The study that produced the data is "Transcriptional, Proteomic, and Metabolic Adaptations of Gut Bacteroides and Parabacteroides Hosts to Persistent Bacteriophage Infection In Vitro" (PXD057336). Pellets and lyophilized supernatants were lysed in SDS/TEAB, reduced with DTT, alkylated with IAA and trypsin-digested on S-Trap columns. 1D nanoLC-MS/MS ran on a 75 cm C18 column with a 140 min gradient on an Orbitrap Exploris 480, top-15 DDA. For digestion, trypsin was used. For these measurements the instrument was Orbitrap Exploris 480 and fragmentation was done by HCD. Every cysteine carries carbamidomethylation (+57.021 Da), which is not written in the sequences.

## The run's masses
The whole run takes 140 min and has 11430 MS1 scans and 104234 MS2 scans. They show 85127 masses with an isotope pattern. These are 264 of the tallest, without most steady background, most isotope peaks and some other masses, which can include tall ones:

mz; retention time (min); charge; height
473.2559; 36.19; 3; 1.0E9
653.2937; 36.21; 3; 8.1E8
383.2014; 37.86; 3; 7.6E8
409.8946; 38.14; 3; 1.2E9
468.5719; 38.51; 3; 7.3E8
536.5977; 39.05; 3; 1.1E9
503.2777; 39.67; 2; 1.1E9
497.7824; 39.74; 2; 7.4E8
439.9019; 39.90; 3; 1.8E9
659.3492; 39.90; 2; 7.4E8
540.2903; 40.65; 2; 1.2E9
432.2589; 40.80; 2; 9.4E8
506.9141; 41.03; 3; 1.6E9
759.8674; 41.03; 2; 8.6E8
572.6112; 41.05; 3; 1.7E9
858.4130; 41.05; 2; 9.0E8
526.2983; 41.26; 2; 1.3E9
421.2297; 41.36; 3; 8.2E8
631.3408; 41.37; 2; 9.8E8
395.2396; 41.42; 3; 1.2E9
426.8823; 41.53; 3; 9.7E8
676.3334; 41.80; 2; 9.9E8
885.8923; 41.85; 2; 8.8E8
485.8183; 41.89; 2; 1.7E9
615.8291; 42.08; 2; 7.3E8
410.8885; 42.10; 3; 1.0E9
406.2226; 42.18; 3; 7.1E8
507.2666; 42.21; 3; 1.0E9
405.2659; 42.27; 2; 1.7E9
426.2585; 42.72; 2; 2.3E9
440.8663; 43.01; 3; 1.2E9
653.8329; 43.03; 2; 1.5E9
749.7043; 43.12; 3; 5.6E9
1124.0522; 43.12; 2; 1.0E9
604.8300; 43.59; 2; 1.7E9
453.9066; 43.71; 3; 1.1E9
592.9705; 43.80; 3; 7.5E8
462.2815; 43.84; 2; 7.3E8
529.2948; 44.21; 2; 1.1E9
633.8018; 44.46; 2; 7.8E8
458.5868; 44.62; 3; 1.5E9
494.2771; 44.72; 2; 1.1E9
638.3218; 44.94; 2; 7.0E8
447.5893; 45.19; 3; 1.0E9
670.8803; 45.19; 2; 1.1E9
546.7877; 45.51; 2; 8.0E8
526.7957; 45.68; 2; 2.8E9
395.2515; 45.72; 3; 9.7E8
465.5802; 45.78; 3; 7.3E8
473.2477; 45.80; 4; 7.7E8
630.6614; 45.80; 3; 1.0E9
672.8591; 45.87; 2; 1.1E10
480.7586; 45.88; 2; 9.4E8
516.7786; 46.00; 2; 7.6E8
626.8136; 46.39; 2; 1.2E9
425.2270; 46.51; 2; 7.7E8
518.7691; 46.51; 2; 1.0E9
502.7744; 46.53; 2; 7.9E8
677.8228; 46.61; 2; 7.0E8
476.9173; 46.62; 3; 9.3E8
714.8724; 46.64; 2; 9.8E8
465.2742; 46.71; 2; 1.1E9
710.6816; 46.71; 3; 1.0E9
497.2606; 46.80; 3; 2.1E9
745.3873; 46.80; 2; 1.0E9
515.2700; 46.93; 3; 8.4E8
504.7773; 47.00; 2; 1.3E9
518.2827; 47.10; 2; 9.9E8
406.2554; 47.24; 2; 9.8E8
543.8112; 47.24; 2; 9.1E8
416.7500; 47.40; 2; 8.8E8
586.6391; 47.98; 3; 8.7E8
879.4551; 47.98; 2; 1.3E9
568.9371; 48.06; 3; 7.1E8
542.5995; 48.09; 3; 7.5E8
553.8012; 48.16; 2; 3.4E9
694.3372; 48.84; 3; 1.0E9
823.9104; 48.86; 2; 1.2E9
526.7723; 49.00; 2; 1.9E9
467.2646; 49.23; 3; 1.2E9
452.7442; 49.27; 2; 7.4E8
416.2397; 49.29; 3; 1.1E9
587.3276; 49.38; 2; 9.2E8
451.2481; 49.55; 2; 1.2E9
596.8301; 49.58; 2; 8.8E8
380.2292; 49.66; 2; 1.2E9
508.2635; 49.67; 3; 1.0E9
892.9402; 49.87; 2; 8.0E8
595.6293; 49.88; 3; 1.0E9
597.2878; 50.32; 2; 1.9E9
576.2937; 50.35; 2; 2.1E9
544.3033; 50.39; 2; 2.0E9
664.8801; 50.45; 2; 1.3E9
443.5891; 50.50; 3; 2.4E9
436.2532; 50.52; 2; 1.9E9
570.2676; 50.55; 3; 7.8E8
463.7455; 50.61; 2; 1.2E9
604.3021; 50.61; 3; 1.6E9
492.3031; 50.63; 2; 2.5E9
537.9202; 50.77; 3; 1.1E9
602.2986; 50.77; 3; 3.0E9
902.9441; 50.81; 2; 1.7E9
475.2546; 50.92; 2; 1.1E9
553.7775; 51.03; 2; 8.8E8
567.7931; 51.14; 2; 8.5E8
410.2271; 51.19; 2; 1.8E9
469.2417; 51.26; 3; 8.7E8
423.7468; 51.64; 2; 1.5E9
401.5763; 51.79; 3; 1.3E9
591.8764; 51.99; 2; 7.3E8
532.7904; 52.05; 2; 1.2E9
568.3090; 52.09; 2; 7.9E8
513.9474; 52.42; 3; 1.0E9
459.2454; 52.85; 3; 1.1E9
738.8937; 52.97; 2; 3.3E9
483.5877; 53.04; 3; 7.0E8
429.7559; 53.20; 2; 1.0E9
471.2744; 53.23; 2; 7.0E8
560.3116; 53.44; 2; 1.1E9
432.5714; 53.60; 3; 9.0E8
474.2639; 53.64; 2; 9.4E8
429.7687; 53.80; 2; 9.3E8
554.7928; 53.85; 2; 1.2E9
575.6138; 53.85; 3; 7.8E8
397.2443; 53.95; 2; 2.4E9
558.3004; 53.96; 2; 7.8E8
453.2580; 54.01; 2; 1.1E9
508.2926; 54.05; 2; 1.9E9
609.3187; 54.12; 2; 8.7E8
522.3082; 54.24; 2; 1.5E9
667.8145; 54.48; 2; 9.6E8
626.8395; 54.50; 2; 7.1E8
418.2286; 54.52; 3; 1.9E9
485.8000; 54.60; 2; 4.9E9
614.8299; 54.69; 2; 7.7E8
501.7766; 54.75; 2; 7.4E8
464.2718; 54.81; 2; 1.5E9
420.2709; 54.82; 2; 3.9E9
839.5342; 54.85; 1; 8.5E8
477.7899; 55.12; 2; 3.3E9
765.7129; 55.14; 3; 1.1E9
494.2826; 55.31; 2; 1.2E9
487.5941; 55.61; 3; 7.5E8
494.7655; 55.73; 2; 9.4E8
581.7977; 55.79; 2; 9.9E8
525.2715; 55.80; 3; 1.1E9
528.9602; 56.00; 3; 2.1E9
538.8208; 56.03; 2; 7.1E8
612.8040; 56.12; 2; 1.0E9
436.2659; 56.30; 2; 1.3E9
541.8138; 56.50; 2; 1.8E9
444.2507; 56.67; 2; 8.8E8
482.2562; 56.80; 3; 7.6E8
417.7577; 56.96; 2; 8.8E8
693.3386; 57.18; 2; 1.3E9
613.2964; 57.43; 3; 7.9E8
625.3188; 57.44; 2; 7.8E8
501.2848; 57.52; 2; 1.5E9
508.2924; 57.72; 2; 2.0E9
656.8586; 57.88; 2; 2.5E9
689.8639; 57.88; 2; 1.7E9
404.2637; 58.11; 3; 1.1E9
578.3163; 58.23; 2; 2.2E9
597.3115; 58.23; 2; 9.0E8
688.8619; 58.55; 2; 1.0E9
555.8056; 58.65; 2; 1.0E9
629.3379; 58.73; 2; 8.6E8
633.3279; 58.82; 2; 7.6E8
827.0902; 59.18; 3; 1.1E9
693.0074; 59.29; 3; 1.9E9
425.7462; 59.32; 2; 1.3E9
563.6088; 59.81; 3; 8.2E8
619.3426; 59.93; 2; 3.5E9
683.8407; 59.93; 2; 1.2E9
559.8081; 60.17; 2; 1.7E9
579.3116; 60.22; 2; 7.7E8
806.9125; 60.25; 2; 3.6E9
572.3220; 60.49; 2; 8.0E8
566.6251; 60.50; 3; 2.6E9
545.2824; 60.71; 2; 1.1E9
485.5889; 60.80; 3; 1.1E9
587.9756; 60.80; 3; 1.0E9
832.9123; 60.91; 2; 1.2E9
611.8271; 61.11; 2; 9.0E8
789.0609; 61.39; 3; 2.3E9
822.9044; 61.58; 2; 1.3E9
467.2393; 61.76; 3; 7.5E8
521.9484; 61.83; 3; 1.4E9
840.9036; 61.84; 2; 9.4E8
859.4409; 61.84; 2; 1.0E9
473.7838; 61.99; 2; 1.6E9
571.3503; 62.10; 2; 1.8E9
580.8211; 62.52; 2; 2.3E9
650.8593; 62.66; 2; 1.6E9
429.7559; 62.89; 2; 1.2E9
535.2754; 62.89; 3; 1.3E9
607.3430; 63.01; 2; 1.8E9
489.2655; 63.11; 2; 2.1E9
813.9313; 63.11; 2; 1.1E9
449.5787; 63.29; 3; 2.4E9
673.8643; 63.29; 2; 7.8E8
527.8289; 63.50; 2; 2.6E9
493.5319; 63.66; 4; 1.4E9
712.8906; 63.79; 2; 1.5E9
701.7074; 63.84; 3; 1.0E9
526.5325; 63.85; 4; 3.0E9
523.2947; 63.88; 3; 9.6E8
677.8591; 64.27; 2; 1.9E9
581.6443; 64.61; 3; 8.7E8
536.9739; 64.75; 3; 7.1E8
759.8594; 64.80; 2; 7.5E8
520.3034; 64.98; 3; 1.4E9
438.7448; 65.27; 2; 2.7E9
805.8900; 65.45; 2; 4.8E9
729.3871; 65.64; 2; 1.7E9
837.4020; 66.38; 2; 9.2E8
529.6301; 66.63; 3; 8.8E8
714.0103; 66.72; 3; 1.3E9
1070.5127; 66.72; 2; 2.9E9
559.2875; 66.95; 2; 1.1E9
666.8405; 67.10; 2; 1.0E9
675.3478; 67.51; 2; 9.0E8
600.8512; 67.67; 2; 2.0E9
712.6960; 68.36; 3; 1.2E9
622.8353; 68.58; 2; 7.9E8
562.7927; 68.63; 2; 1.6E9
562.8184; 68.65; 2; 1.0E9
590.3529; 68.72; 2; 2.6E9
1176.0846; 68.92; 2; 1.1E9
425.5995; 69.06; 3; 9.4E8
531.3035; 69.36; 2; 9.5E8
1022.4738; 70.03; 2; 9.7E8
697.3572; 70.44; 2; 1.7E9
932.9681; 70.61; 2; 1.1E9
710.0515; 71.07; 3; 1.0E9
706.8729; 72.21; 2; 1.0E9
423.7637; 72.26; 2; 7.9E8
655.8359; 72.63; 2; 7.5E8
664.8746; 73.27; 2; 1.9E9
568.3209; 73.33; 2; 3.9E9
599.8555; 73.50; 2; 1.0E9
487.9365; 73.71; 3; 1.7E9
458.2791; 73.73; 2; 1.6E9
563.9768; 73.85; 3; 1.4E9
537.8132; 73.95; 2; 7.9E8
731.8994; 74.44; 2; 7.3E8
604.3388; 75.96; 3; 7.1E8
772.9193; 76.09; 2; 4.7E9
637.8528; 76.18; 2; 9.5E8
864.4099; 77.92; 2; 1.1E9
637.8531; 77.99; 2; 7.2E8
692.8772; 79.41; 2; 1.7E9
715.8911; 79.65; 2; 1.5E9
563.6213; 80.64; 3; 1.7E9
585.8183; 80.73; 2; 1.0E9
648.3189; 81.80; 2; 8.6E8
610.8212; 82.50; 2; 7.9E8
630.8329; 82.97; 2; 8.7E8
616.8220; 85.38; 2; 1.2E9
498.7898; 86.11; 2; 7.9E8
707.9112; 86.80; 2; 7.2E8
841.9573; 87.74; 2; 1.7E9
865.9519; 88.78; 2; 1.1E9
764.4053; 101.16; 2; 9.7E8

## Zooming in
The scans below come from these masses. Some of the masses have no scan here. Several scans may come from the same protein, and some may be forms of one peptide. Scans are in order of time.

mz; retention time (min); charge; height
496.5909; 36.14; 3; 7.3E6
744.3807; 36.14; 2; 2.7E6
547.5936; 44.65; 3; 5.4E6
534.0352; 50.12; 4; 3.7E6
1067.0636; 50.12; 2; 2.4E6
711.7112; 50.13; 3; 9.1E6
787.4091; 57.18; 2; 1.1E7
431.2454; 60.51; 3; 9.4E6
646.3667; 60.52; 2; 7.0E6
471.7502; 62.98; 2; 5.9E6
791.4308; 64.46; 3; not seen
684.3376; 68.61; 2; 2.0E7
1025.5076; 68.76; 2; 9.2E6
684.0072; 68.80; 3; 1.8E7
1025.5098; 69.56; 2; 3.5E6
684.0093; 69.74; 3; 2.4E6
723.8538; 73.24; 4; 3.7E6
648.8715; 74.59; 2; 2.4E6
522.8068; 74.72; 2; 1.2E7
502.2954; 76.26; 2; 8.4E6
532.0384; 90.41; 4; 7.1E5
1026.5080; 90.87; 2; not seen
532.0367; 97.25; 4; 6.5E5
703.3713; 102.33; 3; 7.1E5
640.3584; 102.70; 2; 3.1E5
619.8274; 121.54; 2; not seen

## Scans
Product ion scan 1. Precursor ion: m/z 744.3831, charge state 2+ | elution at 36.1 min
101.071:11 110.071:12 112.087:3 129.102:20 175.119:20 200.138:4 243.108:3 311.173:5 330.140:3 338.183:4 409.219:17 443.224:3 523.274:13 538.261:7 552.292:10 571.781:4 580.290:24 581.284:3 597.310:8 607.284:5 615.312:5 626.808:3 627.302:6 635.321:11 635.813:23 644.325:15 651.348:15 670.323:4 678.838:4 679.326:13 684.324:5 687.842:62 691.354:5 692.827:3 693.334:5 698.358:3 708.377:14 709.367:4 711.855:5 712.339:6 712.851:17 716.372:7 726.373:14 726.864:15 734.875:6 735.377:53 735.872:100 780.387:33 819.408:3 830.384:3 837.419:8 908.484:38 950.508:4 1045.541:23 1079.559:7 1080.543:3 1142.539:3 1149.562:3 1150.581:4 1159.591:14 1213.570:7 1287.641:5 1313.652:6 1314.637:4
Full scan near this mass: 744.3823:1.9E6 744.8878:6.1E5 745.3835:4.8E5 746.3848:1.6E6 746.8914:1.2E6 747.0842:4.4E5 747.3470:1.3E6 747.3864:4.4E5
Top candidate: ISQNHKELEAYR
Confidence: near certain, 99%
Protein: site-specific DNA-methyltransferase (adenine-specific) (DW075_01165, A0A415G1J1, Bacteroides xylanisolvens)
Assigned peaks:
175.119	y1
338.183	y2
409.219	y3
538.261	y4
651.348	y5
780.387	y6
908.484	y7
1045.541	y8
523.274	y8++
1159.591	y9
1287.641	y10
644.325	y10++
687.842	y11++
443.224	b4
580.290	b5
708.377	b6
837.419	b7
950.508	b8
1079.559	b9
1150.581	b10
1313.652	b11
571.781	y9-NH3++
635.321	y10-H2O++
635.813	y10-NH3++
678.838	y11-H2O++
679.326	y11-NH3++
311.173	b3-H2O
691.354	b6-NH3
819.408	b7-H2O
552.292	a5
735.377	precursor-H2O++
735.872	precursor-NH3++
243.108	internal QN
330.140	internal SQN
101.071	Q immonium
110.071	H immonium
112.087	R-NH3 immonium

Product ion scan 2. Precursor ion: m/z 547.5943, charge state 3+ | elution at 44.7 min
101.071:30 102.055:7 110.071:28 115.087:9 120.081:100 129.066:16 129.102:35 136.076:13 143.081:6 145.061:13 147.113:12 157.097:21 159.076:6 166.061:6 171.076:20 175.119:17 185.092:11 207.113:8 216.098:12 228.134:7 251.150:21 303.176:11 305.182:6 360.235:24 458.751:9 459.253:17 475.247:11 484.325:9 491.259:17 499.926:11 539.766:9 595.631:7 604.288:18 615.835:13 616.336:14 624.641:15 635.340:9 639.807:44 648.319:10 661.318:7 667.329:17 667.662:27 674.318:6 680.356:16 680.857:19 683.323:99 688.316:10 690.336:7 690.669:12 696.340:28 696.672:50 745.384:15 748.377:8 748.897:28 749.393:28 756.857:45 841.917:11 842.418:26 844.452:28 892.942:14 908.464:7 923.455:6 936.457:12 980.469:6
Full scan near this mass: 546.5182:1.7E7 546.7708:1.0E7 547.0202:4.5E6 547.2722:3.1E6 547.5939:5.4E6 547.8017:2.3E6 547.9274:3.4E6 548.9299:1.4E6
Top candidate: GAFSAEEYRTPEQR
Confidence: near certain, 99%
Protein: Siderophore biosynthesis protein (DWW10_10795, A0A412Y9H1, Bacteroides intestinalis)
Assigned peaks:
175.119	y1
303.176	y2
475.247	y7++
539.766	y8++
604.288	y9++
639.807	y10++
683.323	y11++
756.857	y12++
129.066	b2
674.318	y11-H2O++
101.071	a2
102.055	E immonium
120.081	F immonium
136.076	Y immonium

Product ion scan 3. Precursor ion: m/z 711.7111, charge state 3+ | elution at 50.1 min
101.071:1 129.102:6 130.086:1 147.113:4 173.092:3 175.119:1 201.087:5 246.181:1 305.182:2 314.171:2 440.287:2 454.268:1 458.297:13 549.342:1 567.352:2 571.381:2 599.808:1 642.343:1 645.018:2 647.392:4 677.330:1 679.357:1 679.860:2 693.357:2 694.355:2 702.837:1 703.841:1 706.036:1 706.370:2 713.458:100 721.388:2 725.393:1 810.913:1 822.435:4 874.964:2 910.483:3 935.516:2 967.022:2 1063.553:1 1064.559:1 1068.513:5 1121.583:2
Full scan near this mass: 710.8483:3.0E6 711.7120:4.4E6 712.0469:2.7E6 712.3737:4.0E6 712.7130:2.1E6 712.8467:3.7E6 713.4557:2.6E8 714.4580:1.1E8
Top candidate: AEIAKEQNKGEITGFEAAVK
Confidence: near certain, 99%
Protein: site-specific DNA-methyltransferase (adenine-specific) (DW075_01165, A0A415G1J1, Bacteroides xylanisolvens)
Assigned peaks:
147.113	y1
246.181	y2
721.388	y7
822.435	y8
935.516	y9
1064.559	y10
1121.583	y11
810.913	y15++
874.964	y16++
910.483	y17++
967.022	y18++
645.018	y18+++
201.087	b2
314.171	b3
642.343	b6
599.808	b11++
129.102	y1-H2O
130.086	y1-NH3
173.092	a2
706.036	precursor-NH3+++
101.071	Q immonium
706.370	precursor-NH3+++ 13C

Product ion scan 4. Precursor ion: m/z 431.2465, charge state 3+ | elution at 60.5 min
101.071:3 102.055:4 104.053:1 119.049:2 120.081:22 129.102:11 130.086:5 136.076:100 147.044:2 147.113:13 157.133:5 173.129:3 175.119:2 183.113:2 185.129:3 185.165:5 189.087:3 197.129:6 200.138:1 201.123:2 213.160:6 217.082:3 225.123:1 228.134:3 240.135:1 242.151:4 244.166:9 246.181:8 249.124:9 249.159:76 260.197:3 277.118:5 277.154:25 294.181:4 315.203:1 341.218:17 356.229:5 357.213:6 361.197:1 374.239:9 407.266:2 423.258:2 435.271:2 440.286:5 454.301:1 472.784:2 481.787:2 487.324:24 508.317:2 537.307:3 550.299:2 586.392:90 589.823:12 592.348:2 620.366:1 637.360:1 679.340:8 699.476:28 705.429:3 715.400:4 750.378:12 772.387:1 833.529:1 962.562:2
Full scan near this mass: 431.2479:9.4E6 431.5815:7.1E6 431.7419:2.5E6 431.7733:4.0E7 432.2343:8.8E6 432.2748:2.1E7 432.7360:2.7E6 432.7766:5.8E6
Top candidate: ISEEKLNALFK
Confidence: near certain, 99%
Protein: site-specific DNA-methyltransferase (adenine-specific) (DW075_01165, A0A415G1J1, Bacteroides xylanisolvens)
Assigned peaks:
147.113	y1
294.181	y2
407.266	y3
592.348	y5
705.429	y6
833.529	y7
962.562	y8
481.787	y8++
589.823	y10++
201.123	b2
129.102	y1-H2O
130.086	y1-NH3
277.154	y2-NH3
472.784	y8-H2O++
537.307	y9-H2O++
183.113	b2-H2O
173.129	a2
102.055	E immonium
120.081	F immonium
Probably co-isolated: IAEDFLR [z=2] - y1 175.119, b2 185.129, y3 435.271, y4 550.299, y5 679.340, y6 750.378

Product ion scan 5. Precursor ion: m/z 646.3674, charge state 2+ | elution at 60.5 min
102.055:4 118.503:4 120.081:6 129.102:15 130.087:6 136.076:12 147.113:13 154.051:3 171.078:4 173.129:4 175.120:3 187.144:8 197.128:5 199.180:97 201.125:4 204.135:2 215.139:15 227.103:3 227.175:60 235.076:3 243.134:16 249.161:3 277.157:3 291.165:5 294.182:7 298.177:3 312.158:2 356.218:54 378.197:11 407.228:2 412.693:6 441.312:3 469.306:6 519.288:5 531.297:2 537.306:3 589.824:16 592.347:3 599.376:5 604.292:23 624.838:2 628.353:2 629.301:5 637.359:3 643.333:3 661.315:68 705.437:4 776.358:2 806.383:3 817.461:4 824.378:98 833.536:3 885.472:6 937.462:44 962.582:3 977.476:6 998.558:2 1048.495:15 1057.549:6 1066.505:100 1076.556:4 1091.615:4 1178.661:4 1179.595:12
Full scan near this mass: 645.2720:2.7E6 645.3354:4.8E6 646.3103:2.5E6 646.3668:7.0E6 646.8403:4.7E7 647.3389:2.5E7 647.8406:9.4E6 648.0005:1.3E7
Same neutral mass as scan 4, at another charge and at about the same time. Shared peaks include scan 4's b2, y1, y2, y5, y6, y7, y8 and y10++.
Top candidate: ISEEKLNALFK
Confidence: very likely, 90%
Protein: site-specific DNA-methyltransferase (adenine-specific) (DW075_01165, A0A415G1J1, Bacteroides xylanisolvens)
Assigned peaks:
147.113	y1
294.182	y2
592.347	y5
705.437	y6
833.536	y7
962.582	y8
1091.615	y9
1178.661	y10
589.824	y10++
201.125	b2
885.472	b8
998.558	b9
129.102	y1-H2O
130.087	y1-NH3
277.157	y2-NH3
537.306	y9-H2O++
312.158	b3-H2O
173.129	a2
637.359	precursor-H2O++
102.055	E immonium
120.081	F immonium
Probably co-isolated: IIEIYGPESSGK [z=2] - y2 204.135, b2 227.175, y3 291.165, b3 356.218, b4 469.306, y7 661.315, y8 824.378, y9 937.462, y10 1066.505, y11 1179.595

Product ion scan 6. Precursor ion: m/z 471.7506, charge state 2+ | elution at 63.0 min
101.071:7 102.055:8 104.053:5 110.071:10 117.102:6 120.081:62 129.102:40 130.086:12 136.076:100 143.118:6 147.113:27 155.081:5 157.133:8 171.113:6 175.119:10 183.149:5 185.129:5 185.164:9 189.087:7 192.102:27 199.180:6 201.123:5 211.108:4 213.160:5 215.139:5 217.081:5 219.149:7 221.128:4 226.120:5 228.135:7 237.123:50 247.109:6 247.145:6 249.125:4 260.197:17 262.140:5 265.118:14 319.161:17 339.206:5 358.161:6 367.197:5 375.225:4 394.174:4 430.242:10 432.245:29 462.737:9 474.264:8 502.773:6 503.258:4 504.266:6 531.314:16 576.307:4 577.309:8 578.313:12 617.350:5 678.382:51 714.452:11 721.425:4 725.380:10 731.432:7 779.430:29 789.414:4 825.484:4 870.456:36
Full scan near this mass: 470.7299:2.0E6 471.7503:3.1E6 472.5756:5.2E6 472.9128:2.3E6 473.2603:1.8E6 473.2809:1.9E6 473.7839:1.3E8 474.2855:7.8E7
Top candidate: YTFVLGDK
Confidence: near certain, 99%
Protein: site-specific DNA-methyltransferase (adenine-specific) (DW075_01165, A0A415G1J1, Bacteroides xylanisolvens)
Assigned peaks:
147.113	y1
262.140	y2
319.161	y3
432.245	y4
531.314	y5
678.382	y6
779.430	y7
265.118	b2
129.102	y1-H2O
130.086	y1-NH3
247.109	b2-H2O
394.174	b3-H2O
237.123	a2
143.118	internal LG-CO
171.113	internal LG
185.164	internal VL-CO
213.160	internal VL
219.149	internal FV-CO
221.128	internal TF-CO
247.145	internal FV
249.125	internal TF
120.081	F immonium
136.076	Y immonium

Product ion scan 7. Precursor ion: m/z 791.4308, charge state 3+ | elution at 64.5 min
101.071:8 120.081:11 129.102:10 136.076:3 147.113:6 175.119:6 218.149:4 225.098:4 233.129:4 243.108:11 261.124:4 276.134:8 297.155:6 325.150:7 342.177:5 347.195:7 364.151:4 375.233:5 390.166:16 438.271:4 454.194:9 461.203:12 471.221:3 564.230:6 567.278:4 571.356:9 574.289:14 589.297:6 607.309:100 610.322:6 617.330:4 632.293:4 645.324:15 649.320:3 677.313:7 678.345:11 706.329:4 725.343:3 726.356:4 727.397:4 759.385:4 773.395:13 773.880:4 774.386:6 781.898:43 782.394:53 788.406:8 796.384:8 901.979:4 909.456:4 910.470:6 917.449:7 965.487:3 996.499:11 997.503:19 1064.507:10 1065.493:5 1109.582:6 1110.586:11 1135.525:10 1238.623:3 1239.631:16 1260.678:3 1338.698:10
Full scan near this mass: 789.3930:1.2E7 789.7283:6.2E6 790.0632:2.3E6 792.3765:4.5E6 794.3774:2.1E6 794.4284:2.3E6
Top candidate: no confident match
Several fragments fit a peptide of similar m/z: GIFQAM[Oxidation]EGCPVTVR [z=2] - y1 175.119, y3 375.233, y5 571.356, y7 788.406, y8 917.449, y10 1135.525

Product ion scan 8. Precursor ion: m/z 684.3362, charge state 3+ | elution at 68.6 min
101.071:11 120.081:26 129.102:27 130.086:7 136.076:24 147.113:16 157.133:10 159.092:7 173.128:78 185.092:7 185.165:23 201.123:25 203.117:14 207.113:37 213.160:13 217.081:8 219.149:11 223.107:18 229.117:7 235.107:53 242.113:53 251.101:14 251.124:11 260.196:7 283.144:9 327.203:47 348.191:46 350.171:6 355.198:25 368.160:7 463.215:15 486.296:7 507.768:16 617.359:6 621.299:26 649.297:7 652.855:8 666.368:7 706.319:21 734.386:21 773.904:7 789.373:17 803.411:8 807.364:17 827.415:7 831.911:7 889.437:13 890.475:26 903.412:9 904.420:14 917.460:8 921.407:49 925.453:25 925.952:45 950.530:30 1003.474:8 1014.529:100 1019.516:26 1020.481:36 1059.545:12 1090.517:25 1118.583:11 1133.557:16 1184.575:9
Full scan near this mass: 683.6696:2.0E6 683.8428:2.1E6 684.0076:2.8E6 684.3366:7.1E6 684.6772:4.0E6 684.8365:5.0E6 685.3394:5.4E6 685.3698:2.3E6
Top candidate: TVSTDWTDSNKDAIAN[Deamidated]ALK
Confidence: long shot, 25%
Alternatives: TVSTDWTDSN[Deamidated]KDAIANALK (long shot, 20%)
Positional isomers that this scan does not fully resolve.
Protein: site-specific DNA-methyltransferase (adenine-specific) (DW075_01165, A0A415G1J1, Bacteroides xylanisolvens), if the peptide is right
Assigned peaks under the best match:
147.113	y1
260.196	y2
831.911	y15++
925.952	y17++
201.123	b2
129.102	y1-H2O
130.086	y1-NH3
173.128	a2
159.092	W immonium

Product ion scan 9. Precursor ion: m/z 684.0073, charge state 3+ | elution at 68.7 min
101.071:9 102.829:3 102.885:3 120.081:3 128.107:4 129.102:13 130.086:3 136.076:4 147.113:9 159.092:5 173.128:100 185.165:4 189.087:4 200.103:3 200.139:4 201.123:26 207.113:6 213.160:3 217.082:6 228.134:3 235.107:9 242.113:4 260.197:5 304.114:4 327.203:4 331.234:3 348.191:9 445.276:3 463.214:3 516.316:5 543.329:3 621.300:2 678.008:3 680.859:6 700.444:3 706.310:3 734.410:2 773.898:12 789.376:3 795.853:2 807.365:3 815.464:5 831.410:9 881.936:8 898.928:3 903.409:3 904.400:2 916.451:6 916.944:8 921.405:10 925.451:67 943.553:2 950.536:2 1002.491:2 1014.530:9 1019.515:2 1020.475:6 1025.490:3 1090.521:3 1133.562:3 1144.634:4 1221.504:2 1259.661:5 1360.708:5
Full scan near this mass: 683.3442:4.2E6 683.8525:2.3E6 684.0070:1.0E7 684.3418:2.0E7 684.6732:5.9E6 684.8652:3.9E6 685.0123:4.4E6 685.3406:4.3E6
Top candidate: TVSTDWTDSNKDAIANALK
Confidence: near certain, 99%
Protein: site-specific DNA-methyltransferase (adenine-specific) (DW075_01165, A0A415G1J1, Bacteroides xylanisolvens)
Assigned peaks:
147.113	y1
260.197	y2
331.234	y3
445.276	y4
516.316	y5
815.464	y8
943.553	y9
1144.634	y11
1259.661	y12
1360.708	y13
680.859	y13++
773.898	y14++
831.410	y15++
881.936	y16++
925.451	y17++
201.123	b2
129.102	y1-H2O
130.086	y1-NH3
916.451	y17-H2O++
916.944	y17-NH3++
173.128	a2
678.008	precursor-H2O+++
189.087	internal ST
217.082	internal TD
304.114	internal STD
159.092	W immonium

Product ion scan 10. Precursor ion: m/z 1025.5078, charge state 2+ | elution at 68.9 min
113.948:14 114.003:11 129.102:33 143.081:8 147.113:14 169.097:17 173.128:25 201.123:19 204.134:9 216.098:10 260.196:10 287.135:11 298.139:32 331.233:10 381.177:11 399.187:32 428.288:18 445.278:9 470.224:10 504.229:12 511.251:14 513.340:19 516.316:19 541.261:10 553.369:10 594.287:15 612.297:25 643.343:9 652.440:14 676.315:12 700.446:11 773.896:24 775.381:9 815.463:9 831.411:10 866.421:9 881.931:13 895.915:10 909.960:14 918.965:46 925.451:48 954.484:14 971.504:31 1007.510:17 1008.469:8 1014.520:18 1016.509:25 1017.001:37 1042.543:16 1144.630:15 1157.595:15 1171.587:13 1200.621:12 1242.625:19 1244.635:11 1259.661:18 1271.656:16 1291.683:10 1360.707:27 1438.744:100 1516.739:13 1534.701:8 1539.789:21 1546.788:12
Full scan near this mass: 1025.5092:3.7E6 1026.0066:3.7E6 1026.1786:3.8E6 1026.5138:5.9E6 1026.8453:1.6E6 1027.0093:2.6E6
Same neutral mass as scan 9, in a different charge state and at about the same time. The peaks in common include scan 9's y8, y11, y12, y13, y14++, y15++, y16++ and y17++.
Top candidate: TVSTDWTDSNKDAIANALK
Confidence: near certain, 99%
Protein: site-specific DNA-methyltransferase (adenine-specific) (DW075_01165, A0A415G1J1, Bacteroides xylanisolvens)
Assigned peaks:
147.113	y1
260.196	y2
331.233	y3
445.278	y4
516.316	y5
815.463	y8
1144.630	y11
1259.661	y12
1360.707	y13
1546.788	y14
773.896	y14++
831.411	y15++
881.931	y16++
925.451	y17++
201.123	b2
504.229	b5
1534.701	b14
895.915	b17++
129.102	y1-H2O
1242.625	y12-NH3
173.128	a2
1016.509	precursor-H2O++
1017.001	precursor-NH3++

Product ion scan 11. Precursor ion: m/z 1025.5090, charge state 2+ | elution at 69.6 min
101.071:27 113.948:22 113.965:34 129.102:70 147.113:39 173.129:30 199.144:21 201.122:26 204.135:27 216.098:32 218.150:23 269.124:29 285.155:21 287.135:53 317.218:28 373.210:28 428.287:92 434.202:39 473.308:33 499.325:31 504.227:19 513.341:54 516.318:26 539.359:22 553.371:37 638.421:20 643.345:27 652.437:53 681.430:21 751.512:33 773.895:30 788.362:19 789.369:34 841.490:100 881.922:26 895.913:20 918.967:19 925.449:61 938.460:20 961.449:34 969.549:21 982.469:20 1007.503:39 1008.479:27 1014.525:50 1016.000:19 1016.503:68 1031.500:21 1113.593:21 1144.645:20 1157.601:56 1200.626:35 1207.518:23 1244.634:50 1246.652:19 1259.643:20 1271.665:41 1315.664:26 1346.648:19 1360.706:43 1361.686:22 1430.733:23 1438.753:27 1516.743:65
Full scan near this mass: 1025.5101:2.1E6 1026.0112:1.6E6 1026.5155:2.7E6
The same precursor as scan 10. Shared peaks include scan 10's y1, y5, y11, y12, y13, y14++, y16++ and y17++.
Top candidate: TVSTDWTDSNKDAIANALK
Confidence: near certain, 99%
Protein: site-specific DNA-methyltransferase (adenine-specific) (DW075_01165, A0A415G1J1, Bacteroides xylanisolvens)
Assigned peaks:
147.113	y1
516.318	y5
1144.645	y11
1259.643	y12
1360.706	y13
773.895	y14++
881.922	y16++
925.449	y17++
201.122	b2
504.227	b5
895.913	b17++
129.102	y1-H2O
173.129	a2
1016.503	precursor-H2O++

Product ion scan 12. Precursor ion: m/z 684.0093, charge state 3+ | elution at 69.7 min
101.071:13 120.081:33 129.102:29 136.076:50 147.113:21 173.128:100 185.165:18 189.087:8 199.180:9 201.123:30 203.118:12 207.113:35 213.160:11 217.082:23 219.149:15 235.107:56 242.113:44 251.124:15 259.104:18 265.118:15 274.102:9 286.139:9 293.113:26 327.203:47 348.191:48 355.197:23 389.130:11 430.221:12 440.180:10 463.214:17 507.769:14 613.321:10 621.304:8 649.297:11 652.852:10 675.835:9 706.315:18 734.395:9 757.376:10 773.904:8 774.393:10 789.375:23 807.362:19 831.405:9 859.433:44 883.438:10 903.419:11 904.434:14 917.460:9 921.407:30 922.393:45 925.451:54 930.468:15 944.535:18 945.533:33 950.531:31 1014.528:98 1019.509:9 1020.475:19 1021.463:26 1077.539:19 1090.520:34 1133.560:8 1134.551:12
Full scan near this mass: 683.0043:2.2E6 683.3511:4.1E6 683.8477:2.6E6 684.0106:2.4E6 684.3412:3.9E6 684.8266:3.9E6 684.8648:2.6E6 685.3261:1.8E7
The same neutral mass as scan 11, in a different charge state and at about the same time. Shared peaks include scan 11's b2, y1, y14++ and y17++.
Top candidate: TVSTDWTDSNKDAIANALK
Confidence: toss-up, 60%
Protein: site-specific DNA-methyltransferase (adenine-specific) (DW075_01165, A0A415G1J1, Bacteroides xylanisolvens), if the peptide is right
Assigned peaks:
147.113	y1
773.904	y14++
831.405	y15++
925.451	y17++
201.123	b2
129.102	y1-H2O
173.128	a2

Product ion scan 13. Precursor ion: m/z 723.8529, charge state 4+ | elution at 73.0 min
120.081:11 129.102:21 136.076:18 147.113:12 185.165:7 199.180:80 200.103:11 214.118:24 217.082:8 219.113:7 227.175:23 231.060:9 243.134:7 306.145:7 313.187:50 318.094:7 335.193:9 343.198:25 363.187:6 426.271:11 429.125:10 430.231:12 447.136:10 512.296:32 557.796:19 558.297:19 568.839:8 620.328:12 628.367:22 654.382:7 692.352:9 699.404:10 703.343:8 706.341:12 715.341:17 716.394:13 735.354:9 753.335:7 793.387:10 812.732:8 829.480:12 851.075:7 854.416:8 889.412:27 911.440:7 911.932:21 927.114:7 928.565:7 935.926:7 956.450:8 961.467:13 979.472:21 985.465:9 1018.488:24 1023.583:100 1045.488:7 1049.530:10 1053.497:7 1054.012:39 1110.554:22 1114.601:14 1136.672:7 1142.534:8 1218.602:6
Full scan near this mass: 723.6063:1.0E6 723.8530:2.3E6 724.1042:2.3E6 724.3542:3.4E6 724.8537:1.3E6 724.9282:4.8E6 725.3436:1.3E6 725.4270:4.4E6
Top candidate: IIDDSELANVDELTKDEKEN[Deamidated]GIDTSK
Confidence: near certain, 98%
Protein: site-specific DNA-methyltransferase (adenine-specific) (DW075_01165, A0A415G1J1, Bacteroides xylanisolvens)
Assigned peaks:
147.113	y1
335.193	y3
620.328	y6
735.354	y7
854.416	y15++
911.932	y16++
961.467	y17++
1018.488	y18++
1054.012	y19++
1110.554	y20++
1218.602	y22++
812.732	y22+++
851.075	y23+++
889.412	y24+++
927.114	y25+++
227.175	b2
129.102	y1-H2O
1045.488	y19-NH3++
1053.497	b10-NH3
199.180	a2
318.094	internal DDS
447.136	internal DDSE

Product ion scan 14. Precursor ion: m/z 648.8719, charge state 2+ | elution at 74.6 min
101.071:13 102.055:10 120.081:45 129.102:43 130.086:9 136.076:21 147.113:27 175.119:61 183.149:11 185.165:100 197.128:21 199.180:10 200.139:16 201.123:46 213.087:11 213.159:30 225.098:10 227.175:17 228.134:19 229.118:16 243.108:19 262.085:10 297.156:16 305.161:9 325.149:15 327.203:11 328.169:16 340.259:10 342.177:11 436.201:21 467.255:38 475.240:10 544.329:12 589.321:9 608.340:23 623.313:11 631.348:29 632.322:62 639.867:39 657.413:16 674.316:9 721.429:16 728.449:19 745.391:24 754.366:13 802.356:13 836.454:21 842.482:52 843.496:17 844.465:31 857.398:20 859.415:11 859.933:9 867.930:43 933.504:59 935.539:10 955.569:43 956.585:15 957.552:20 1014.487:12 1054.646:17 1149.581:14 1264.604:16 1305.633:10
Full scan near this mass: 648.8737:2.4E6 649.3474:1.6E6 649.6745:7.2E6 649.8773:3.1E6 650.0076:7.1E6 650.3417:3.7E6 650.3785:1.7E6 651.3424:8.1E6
Top candidate: QNVLNALQQIR
Confidence: near certain, 99%
Protein: DUF2264 domain-containing protein (EAJ06_15380, A0A4Q5HC72, Bacteroides intestinalis)
Assigned peaks:
175.119	y1
544.329	y4
657.413	y5
728.449	y6
842.482	y7
955.569	y8
1054.646	y9
243.108	b2
342.177	b3
225.098	b2-H2O
325.149	b3-NH3
623.313	b6-NH3
101.071	a1
639.867	precursor-H2O++
Probably co-isolated: VINLDKDSEPDIYNAIK [z=3] - y1 147.113, b2 213.159, b3 327.203, y5 608.340, y6 721.429, y7 836.454, y8 933.504, y10 1149.581, y11 1264.604

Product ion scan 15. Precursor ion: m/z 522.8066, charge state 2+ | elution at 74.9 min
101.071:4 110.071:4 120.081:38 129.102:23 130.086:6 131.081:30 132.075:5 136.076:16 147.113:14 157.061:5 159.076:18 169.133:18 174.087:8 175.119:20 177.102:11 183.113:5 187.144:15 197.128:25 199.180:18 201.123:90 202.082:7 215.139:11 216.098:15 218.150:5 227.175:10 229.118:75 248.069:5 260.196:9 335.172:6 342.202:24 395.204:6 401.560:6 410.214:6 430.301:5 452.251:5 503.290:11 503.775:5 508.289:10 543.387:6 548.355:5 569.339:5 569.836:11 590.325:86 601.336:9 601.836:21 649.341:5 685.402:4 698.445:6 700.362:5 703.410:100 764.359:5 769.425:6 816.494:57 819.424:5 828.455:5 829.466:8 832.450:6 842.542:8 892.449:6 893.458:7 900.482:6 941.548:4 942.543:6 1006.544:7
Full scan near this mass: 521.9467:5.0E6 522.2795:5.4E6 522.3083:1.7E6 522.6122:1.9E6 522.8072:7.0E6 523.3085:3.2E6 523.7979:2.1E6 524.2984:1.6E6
Top candidate: DLLLSNTIR
Confidence: near certain, 99%
Protein: site-specific DNA-methyltransferase (adenine-specific) (DW075_01165, A0A415G1J1, Bacteroides xylanisolvens)
Assigned peaks:
175.119	y1
503.290	y4
590.325	y5
703.410	y6
816.494	y7
229.118	b2
342.202	b3
685.402	y6-H2O
201.123	a2
174.087	internal SN-CO
187.144	internal TI-CO
197.128	internal TI-H2O
199.180	internal LL-CO
202.082	internal SN
215.139	internal TI
216.098	internal NT
227.175	internal LL

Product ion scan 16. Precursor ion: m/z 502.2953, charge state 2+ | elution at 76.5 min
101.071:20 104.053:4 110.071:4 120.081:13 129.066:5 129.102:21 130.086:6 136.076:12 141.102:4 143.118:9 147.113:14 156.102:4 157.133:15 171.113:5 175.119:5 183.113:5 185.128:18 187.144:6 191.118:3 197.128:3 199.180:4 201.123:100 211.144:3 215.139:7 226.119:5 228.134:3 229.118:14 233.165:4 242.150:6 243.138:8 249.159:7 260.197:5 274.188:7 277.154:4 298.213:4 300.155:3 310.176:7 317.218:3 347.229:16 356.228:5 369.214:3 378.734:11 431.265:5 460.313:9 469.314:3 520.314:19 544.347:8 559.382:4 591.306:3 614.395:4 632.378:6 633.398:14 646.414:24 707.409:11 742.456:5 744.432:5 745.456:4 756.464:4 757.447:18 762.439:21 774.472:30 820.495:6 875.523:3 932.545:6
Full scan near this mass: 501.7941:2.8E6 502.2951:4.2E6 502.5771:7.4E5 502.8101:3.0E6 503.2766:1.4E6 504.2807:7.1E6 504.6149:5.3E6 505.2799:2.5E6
Top candidate: AGLELPLYK
Confidence: near certain, 99%
Protein: Uncharacterized protein (DW712_00775, A0A414LKU8, Bacteroides intestinalis)
Assigned peaks:
147.113	y1
310.176	y2
520.314	y4
633.398	y5
762.439	y6
875.523	y7
932.545	y8
129.066	b2
242.150	b3
129.102	y1-H2O
130.086	y1-NH3
744.432	y6-H2O
101.071	a2
300.155	internal GLE
136.076	Y immonium
Probably co-isolated: DIQSVISLK [z=2] - b2 229.118, y2 260.197, y3 347.229, y4 460.313, y5 559.382, y6 646.414, y7 774.472

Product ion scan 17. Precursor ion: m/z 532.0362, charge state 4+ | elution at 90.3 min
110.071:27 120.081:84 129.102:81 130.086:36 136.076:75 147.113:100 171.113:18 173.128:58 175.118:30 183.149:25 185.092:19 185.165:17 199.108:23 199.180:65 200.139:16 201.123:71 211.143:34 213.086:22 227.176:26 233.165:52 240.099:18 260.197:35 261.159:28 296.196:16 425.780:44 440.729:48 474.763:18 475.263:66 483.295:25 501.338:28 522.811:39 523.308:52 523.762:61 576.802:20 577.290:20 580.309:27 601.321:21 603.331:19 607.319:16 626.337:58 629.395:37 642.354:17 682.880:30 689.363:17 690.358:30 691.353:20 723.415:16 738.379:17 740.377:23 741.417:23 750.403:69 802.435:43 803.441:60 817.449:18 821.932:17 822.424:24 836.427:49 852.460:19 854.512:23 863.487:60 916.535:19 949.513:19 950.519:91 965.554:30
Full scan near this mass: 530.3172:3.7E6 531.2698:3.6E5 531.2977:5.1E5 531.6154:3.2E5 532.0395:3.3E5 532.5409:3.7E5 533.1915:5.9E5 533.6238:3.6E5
Top candidate: QQLLDYIVSHAQKPDLEK
Confidence: very likely, 90%
Protein: site-specific DNA-methyltransferase (adenine-specific) (DW075_01165, A0A415G1J1, Bacteroides xylanisolvens)
Assigned peaks:
147.113	y1
601.321	y5
576.802	y10++
626.337	y11++
682.880	y12++
821.932	y14++
483.295	b4
129.102	y1-H2O
130.086	y1-NH3
240.099	b2-NH3
580.309	b5-H2O
690.358	b12-NH3++
802.435	b14-H2O++
110.071	H immonium
136.076	Y immonium

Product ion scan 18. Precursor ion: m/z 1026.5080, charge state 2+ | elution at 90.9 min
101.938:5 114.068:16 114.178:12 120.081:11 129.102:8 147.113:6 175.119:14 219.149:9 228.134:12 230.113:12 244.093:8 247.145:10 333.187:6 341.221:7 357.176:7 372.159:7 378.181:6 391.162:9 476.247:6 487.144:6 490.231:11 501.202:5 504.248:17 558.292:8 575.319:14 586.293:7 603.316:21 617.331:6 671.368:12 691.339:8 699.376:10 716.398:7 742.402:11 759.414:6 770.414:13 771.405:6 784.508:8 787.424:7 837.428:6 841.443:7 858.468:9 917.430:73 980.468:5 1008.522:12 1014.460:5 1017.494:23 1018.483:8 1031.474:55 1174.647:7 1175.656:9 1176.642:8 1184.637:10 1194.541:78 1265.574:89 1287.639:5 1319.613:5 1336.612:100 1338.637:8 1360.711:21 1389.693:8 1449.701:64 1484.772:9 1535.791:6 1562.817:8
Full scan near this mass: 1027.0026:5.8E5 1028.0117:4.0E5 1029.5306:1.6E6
Top candidate: VFENLLAAYNPETQESAR
Confidence: near certain, 99%
Protein: site-specific DNA-methyltransferase (adenine-specific) (DW075_01165, A0A415G1J1, Bacteroides xylanisolvens)
Assigned peaks:
175.119	y1
333.187	y3
691.339	y6
917.430	y8
1031.474	y9
1194.541	y10
1265.574	y11
1336.612	y12
1449.701	y13
247.145	b2
490.231	b4
603.316	b5
716.398	b6
787.424	b7
858.468	b8
1014.460	y9-NH3
586.293	b5-NH3
699.376	b6-NH3
770.414	b7-NH3
841.443	b8-NH3
219.149	a2
575.319	a5
1017.494	precursor-H2O++
228.134	internal NL
230.113	internal TQ
244.093	internal EN
341.221	internal NLL
357.176	internal ENL
391.162	internal FEN
504.248	internal FENL
120.081	F immonium

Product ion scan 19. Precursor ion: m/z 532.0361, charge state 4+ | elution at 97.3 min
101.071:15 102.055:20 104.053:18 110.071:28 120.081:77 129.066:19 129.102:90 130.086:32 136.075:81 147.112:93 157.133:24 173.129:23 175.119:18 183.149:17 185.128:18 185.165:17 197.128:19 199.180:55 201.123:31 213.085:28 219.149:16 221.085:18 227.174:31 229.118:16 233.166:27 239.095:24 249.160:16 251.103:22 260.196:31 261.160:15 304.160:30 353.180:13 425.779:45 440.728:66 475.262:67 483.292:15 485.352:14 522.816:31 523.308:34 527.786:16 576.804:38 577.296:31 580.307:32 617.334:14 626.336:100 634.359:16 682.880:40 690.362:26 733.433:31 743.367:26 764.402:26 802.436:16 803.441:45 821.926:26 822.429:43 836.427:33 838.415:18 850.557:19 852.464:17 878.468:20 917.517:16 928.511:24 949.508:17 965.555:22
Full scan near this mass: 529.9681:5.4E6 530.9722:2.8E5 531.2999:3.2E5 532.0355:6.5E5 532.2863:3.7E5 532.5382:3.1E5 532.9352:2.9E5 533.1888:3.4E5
The same precursor as scan 17, but 7 min later. The peaks in common include scan 17's b4, y1, y10++, y11++, y12++ and y14++.
Top candidate: QQLLDYIVSHAQKPDLEK
Confidence: near certain, 99%
Protein: site-specific DNA-methyltransferase (adenine-specific) (DW075_01165, A0A415G1J1, Bacteroides xylanisolvens)
Assigned peaks:
147.112	y1
928.511	y8
576.804	y10++
626.336	y11++
682.880	y12++
764.402	y13++
821.926	y14++
878.468	y15++
483.292	b4
617.334	b16+++
129.102	y1-H2O
130.086	y1-NH3
353.180	b3-NH3
580.307	b5-H2O
743.367	b6-H2O
802.436	b14-H2O++
101.071	a1
527.786	precursor-NH3++++
102.055	E immonium
110.071	H immonium
136.075	Y immonium
822.429	y14++ 13C

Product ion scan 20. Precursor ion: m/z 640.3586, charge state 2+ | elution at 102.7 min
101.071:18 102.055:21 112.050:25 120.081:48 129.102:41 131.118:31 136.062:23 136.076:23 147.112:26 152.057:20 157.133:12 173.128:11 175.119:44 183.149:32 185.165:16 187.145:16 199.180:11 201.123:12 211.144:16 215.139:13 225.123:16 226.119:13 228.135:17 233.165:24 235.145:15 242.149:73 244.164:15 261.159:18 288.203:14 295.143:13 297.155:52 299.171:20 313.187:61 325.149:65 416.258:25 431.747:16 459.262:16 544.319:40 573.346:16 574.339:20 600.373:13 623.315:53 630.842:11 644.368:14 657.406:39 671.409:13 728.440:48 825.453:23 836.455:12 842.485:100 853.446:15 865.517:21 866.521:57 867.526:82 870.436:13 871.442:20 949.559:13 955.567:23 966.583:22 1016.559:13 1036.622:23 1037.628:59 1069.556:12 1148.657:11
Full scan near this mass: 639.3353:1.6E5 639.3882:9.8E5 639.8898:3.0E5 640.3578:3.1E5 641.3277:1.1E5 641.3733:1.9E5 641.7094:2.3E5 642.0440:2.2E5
Compared with scan 14, this peptide measures about 17.03 Da lighter. Recurring here: scan 14's y1, y4, y5, y6, y7 and y8. Moved by the same mass: that scan's b3 to 325.149.
Top candidate: [Gln->pyro-Glu]-QNVLNALQQIR
Confidence: near certain, 99%
Protein: DUF2264 domain-containing protein (EAJ06_15380, A0A4Q5HC72, Bacteroides intestinalis)
Assigned peaks:
175.119	y1
288.203	y2
416.258	y3
544.319	y4
657.406	y5
728.440	y6
842.485	y7
955.567	y8
325.149	b3
623.315	b6
825.453	y7-NH3
297.155	a3
299.171	internal LNA
313.187	internal ALQ
101.071	Q immonium

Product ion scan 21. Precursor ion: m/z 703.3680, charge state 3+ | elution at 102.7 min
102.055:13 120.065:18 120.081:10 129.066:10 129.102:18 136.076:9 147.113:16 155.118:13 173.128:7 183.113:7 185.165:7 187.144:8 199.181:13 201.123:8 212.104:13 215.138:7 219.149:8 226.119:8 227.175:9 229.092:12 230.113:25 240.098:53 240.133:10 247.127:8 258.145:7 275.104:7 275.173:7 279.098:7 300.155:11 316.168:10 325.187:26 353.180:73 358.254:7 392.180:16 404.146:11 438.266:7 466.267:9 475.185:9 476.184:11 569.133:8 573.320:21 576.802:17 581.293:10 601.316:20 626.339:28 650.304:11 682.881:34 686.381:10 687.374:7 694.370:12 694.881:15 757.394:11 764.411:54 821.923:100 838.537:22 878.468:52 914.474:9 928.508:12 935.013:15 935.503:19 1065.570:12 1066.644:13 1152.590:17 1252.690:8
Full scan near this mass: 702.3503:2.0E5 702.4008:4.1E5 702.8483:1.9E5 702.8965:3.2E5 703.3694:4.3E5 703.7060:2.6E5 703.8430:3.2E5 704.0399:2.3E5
Against scan 19, the neutral mass is about 17.03 Da lighter. Shared peaks include that scan's y1, y8, y10++, y11++, y12++, y13++, y14++ and y15++. Shifted by that mass: scan 19's b4 to 466.267.
Top candidate: [Gln->pyro-Glu]-QQLLDYIVSHAQKPDLEK
Confidence: very likely, 90%
Protein: site-specific DNA-methyltransferase (adenine-specific) (DW075_01165, A0A415G1J1, Bacteroides xylanisolvens)
Assigned peaks:
147.113	y1
601.316	y5
928.508	y8
1065.570	y9
1152.590	y10
576.802	y10++
626.339	y11++
682.881	y12++
764.411	y13++
821.923	y14++
878.468	y15++
935.013	y16++
240.098	b2
353.180	b3
466.267	b4
581.293	b5
129.102	y1-H2O
258.145	y2-H2O
212.104	a2
325.187	a3
199.181	internal LL-CO
227.175	internal LL
279.098	internal DY
392.180	internal LDY
102.055	E immonium
136.076	Y immonium

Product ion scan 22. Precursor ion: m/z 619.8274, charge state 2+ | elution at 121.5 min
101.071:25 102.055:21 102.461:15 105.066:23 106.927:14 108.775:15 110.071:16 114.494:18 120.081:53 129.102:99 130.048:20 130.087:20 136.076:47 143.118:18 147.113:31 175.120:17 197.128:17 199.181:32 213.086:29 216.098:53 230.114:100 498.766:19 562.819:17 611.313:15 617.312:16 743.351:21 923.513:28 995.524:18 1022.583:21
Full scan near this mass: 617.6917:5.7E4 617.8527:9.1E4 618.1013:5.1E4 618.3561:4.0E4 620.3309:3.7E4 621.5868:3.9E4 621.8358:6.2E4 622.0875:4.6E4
Top candidate: unassigned

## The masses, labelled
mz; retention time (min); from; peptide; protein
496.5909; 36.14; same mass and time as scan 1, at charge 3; ISQNHKELEAYR; site-specific DNA-methyltransferase (adenine-specific) (A0A415G1J1)
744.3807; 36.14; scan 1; ISQNHKELEAYR; site-specific DNA-methyltransferase (adenine-specific) (A0A415G1J1)
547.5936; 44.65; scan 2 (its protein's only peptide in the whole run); GAFSAEEYRTPEQR; Siderophore biosynthesis protein (A0A412Y9H1) (rests on one peptide)
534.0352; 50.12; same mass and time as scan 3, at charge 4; AEIAKEQNKGEITGFEAAVK; site-specific DNA-methyltransferase (adenine-specific) (A0A415G1J1)
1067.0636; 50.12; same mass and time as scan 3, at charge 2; AEIAKEQNKGEITGFEAAVK; site-specific DNA-methyltransferase (adenine-specific) (A0A415G1J1)
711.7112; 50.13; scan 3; AEIAKEQNKGEITGFEAAVK; site-specific DNA-methyltransferase (adenine-specific) (A0A415G1J1)
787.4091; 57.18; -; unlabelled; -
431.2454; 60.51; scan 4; ISEEKLNALFK; site-specific DNA-methyltransferase (adenine-specific) (A0A415G1J1)
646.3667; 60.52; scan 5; ISEEKLNALFK; site-specific DNA-methyltransferase (adenine-specific) (A0A415G1J1)
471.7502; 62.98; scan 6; YTFVLGDK; site-specific DNA-methyltransferase (adenine-specific) (A0A415G1J1)
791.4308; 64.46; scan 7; unlabelled; -
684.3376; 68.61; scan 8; TVSTDWTDSNKDAIAN[Deamidated]ALK (only a guess); site-specific DNA-methyltransferase (adenine-specific) (A0A415G1J1), if the peptide is right
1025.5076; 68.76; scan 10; TVSTDWTDSNKDAIANALK; site-specific DNA-methyltransferase (adenine-specific) (A0A415G1J1)
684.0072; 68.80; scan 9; TVSTDWTDSNKDAIANALK; site-specific DNA-methyltransferase (adenine-specific) (A0A415G1J1)
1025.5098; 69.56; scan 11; TVSTDWTDSNKDAIANALK; site-specific DNA-methyltransferase (adenine-specific) (A0A415G1J1)
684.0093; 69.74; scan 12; TVSTDWTDSNKDAIANALK (uncertain); site-specific DNA-methyltransferase (adenine-specific) (A0A415G1J1), if the peptide is right
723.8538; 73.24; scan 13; IIDDSELANVDELTKDEKEN[Deamidated]GIDTSK; site-specific DNA-methyltransferase (adenine-specific) (A0A415G1J1)
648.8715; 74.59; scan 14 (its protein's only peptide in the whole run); QNVLNALQQIR; DUF2264 domain-containing protein (A0A4Q5HC72) (rests on one peptide)
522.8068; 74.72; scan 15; DLLLSNTIR; site-specific DNA-methyltransferase (adenine-specific) (A0A415G1J1)
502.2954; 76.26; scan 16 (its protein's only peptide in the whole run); AGLELPLYK; Uncharacterized protein (A0A414LKU8) (rests on one peptide)
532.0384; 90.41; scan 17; QQLLDYIVSHAQKPDLEK; site-specific DNA-methyltransferase (adenine-specific) (A0A415G1J1)
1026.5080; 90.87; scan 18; VFENLLAAYNPETQESAR; site-specific DNA-methyltransferase (adenine-specific) (A0A415G1J1)
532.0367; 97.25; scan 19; QQLLDYIVSHAQKPDLEK; site-specific DNA-methyltransferase (adenine-specific) (A0A415G1J1)
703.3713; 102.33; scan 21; [Gln->pyro-Glu]-QQLLDYIVSHAQKPDLEK; site-specific DNA-methyltransferase (adenine-specific) (A0A415G1J1)
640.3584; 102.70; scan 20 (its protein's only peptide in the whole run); [Gln->pyro-Glu]-QNVLNALQQIR; DUF2264 domain-containing protein (A0A4Q5HC72) (rests on one peptide)
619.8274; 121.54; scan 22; unlabelled; -

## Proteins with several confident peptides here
- Scans 1, 3, 4, 5, 6, 9, 10, 11, 13, 15, 17, 18, 19 and 21: 9 peptides of site-specific DNA-methyltransferase (adenine-specific) (DW075_01165, A0A415G1J1, Bacteroides xylanisolvens). These scans cover residues 130-137, 412-429, 462-472, 475-493, 649-666, 732-751, 850-858, 956-967 and 1073-1098 of its 1266 residues. Scans 8 and 12 may belong here too.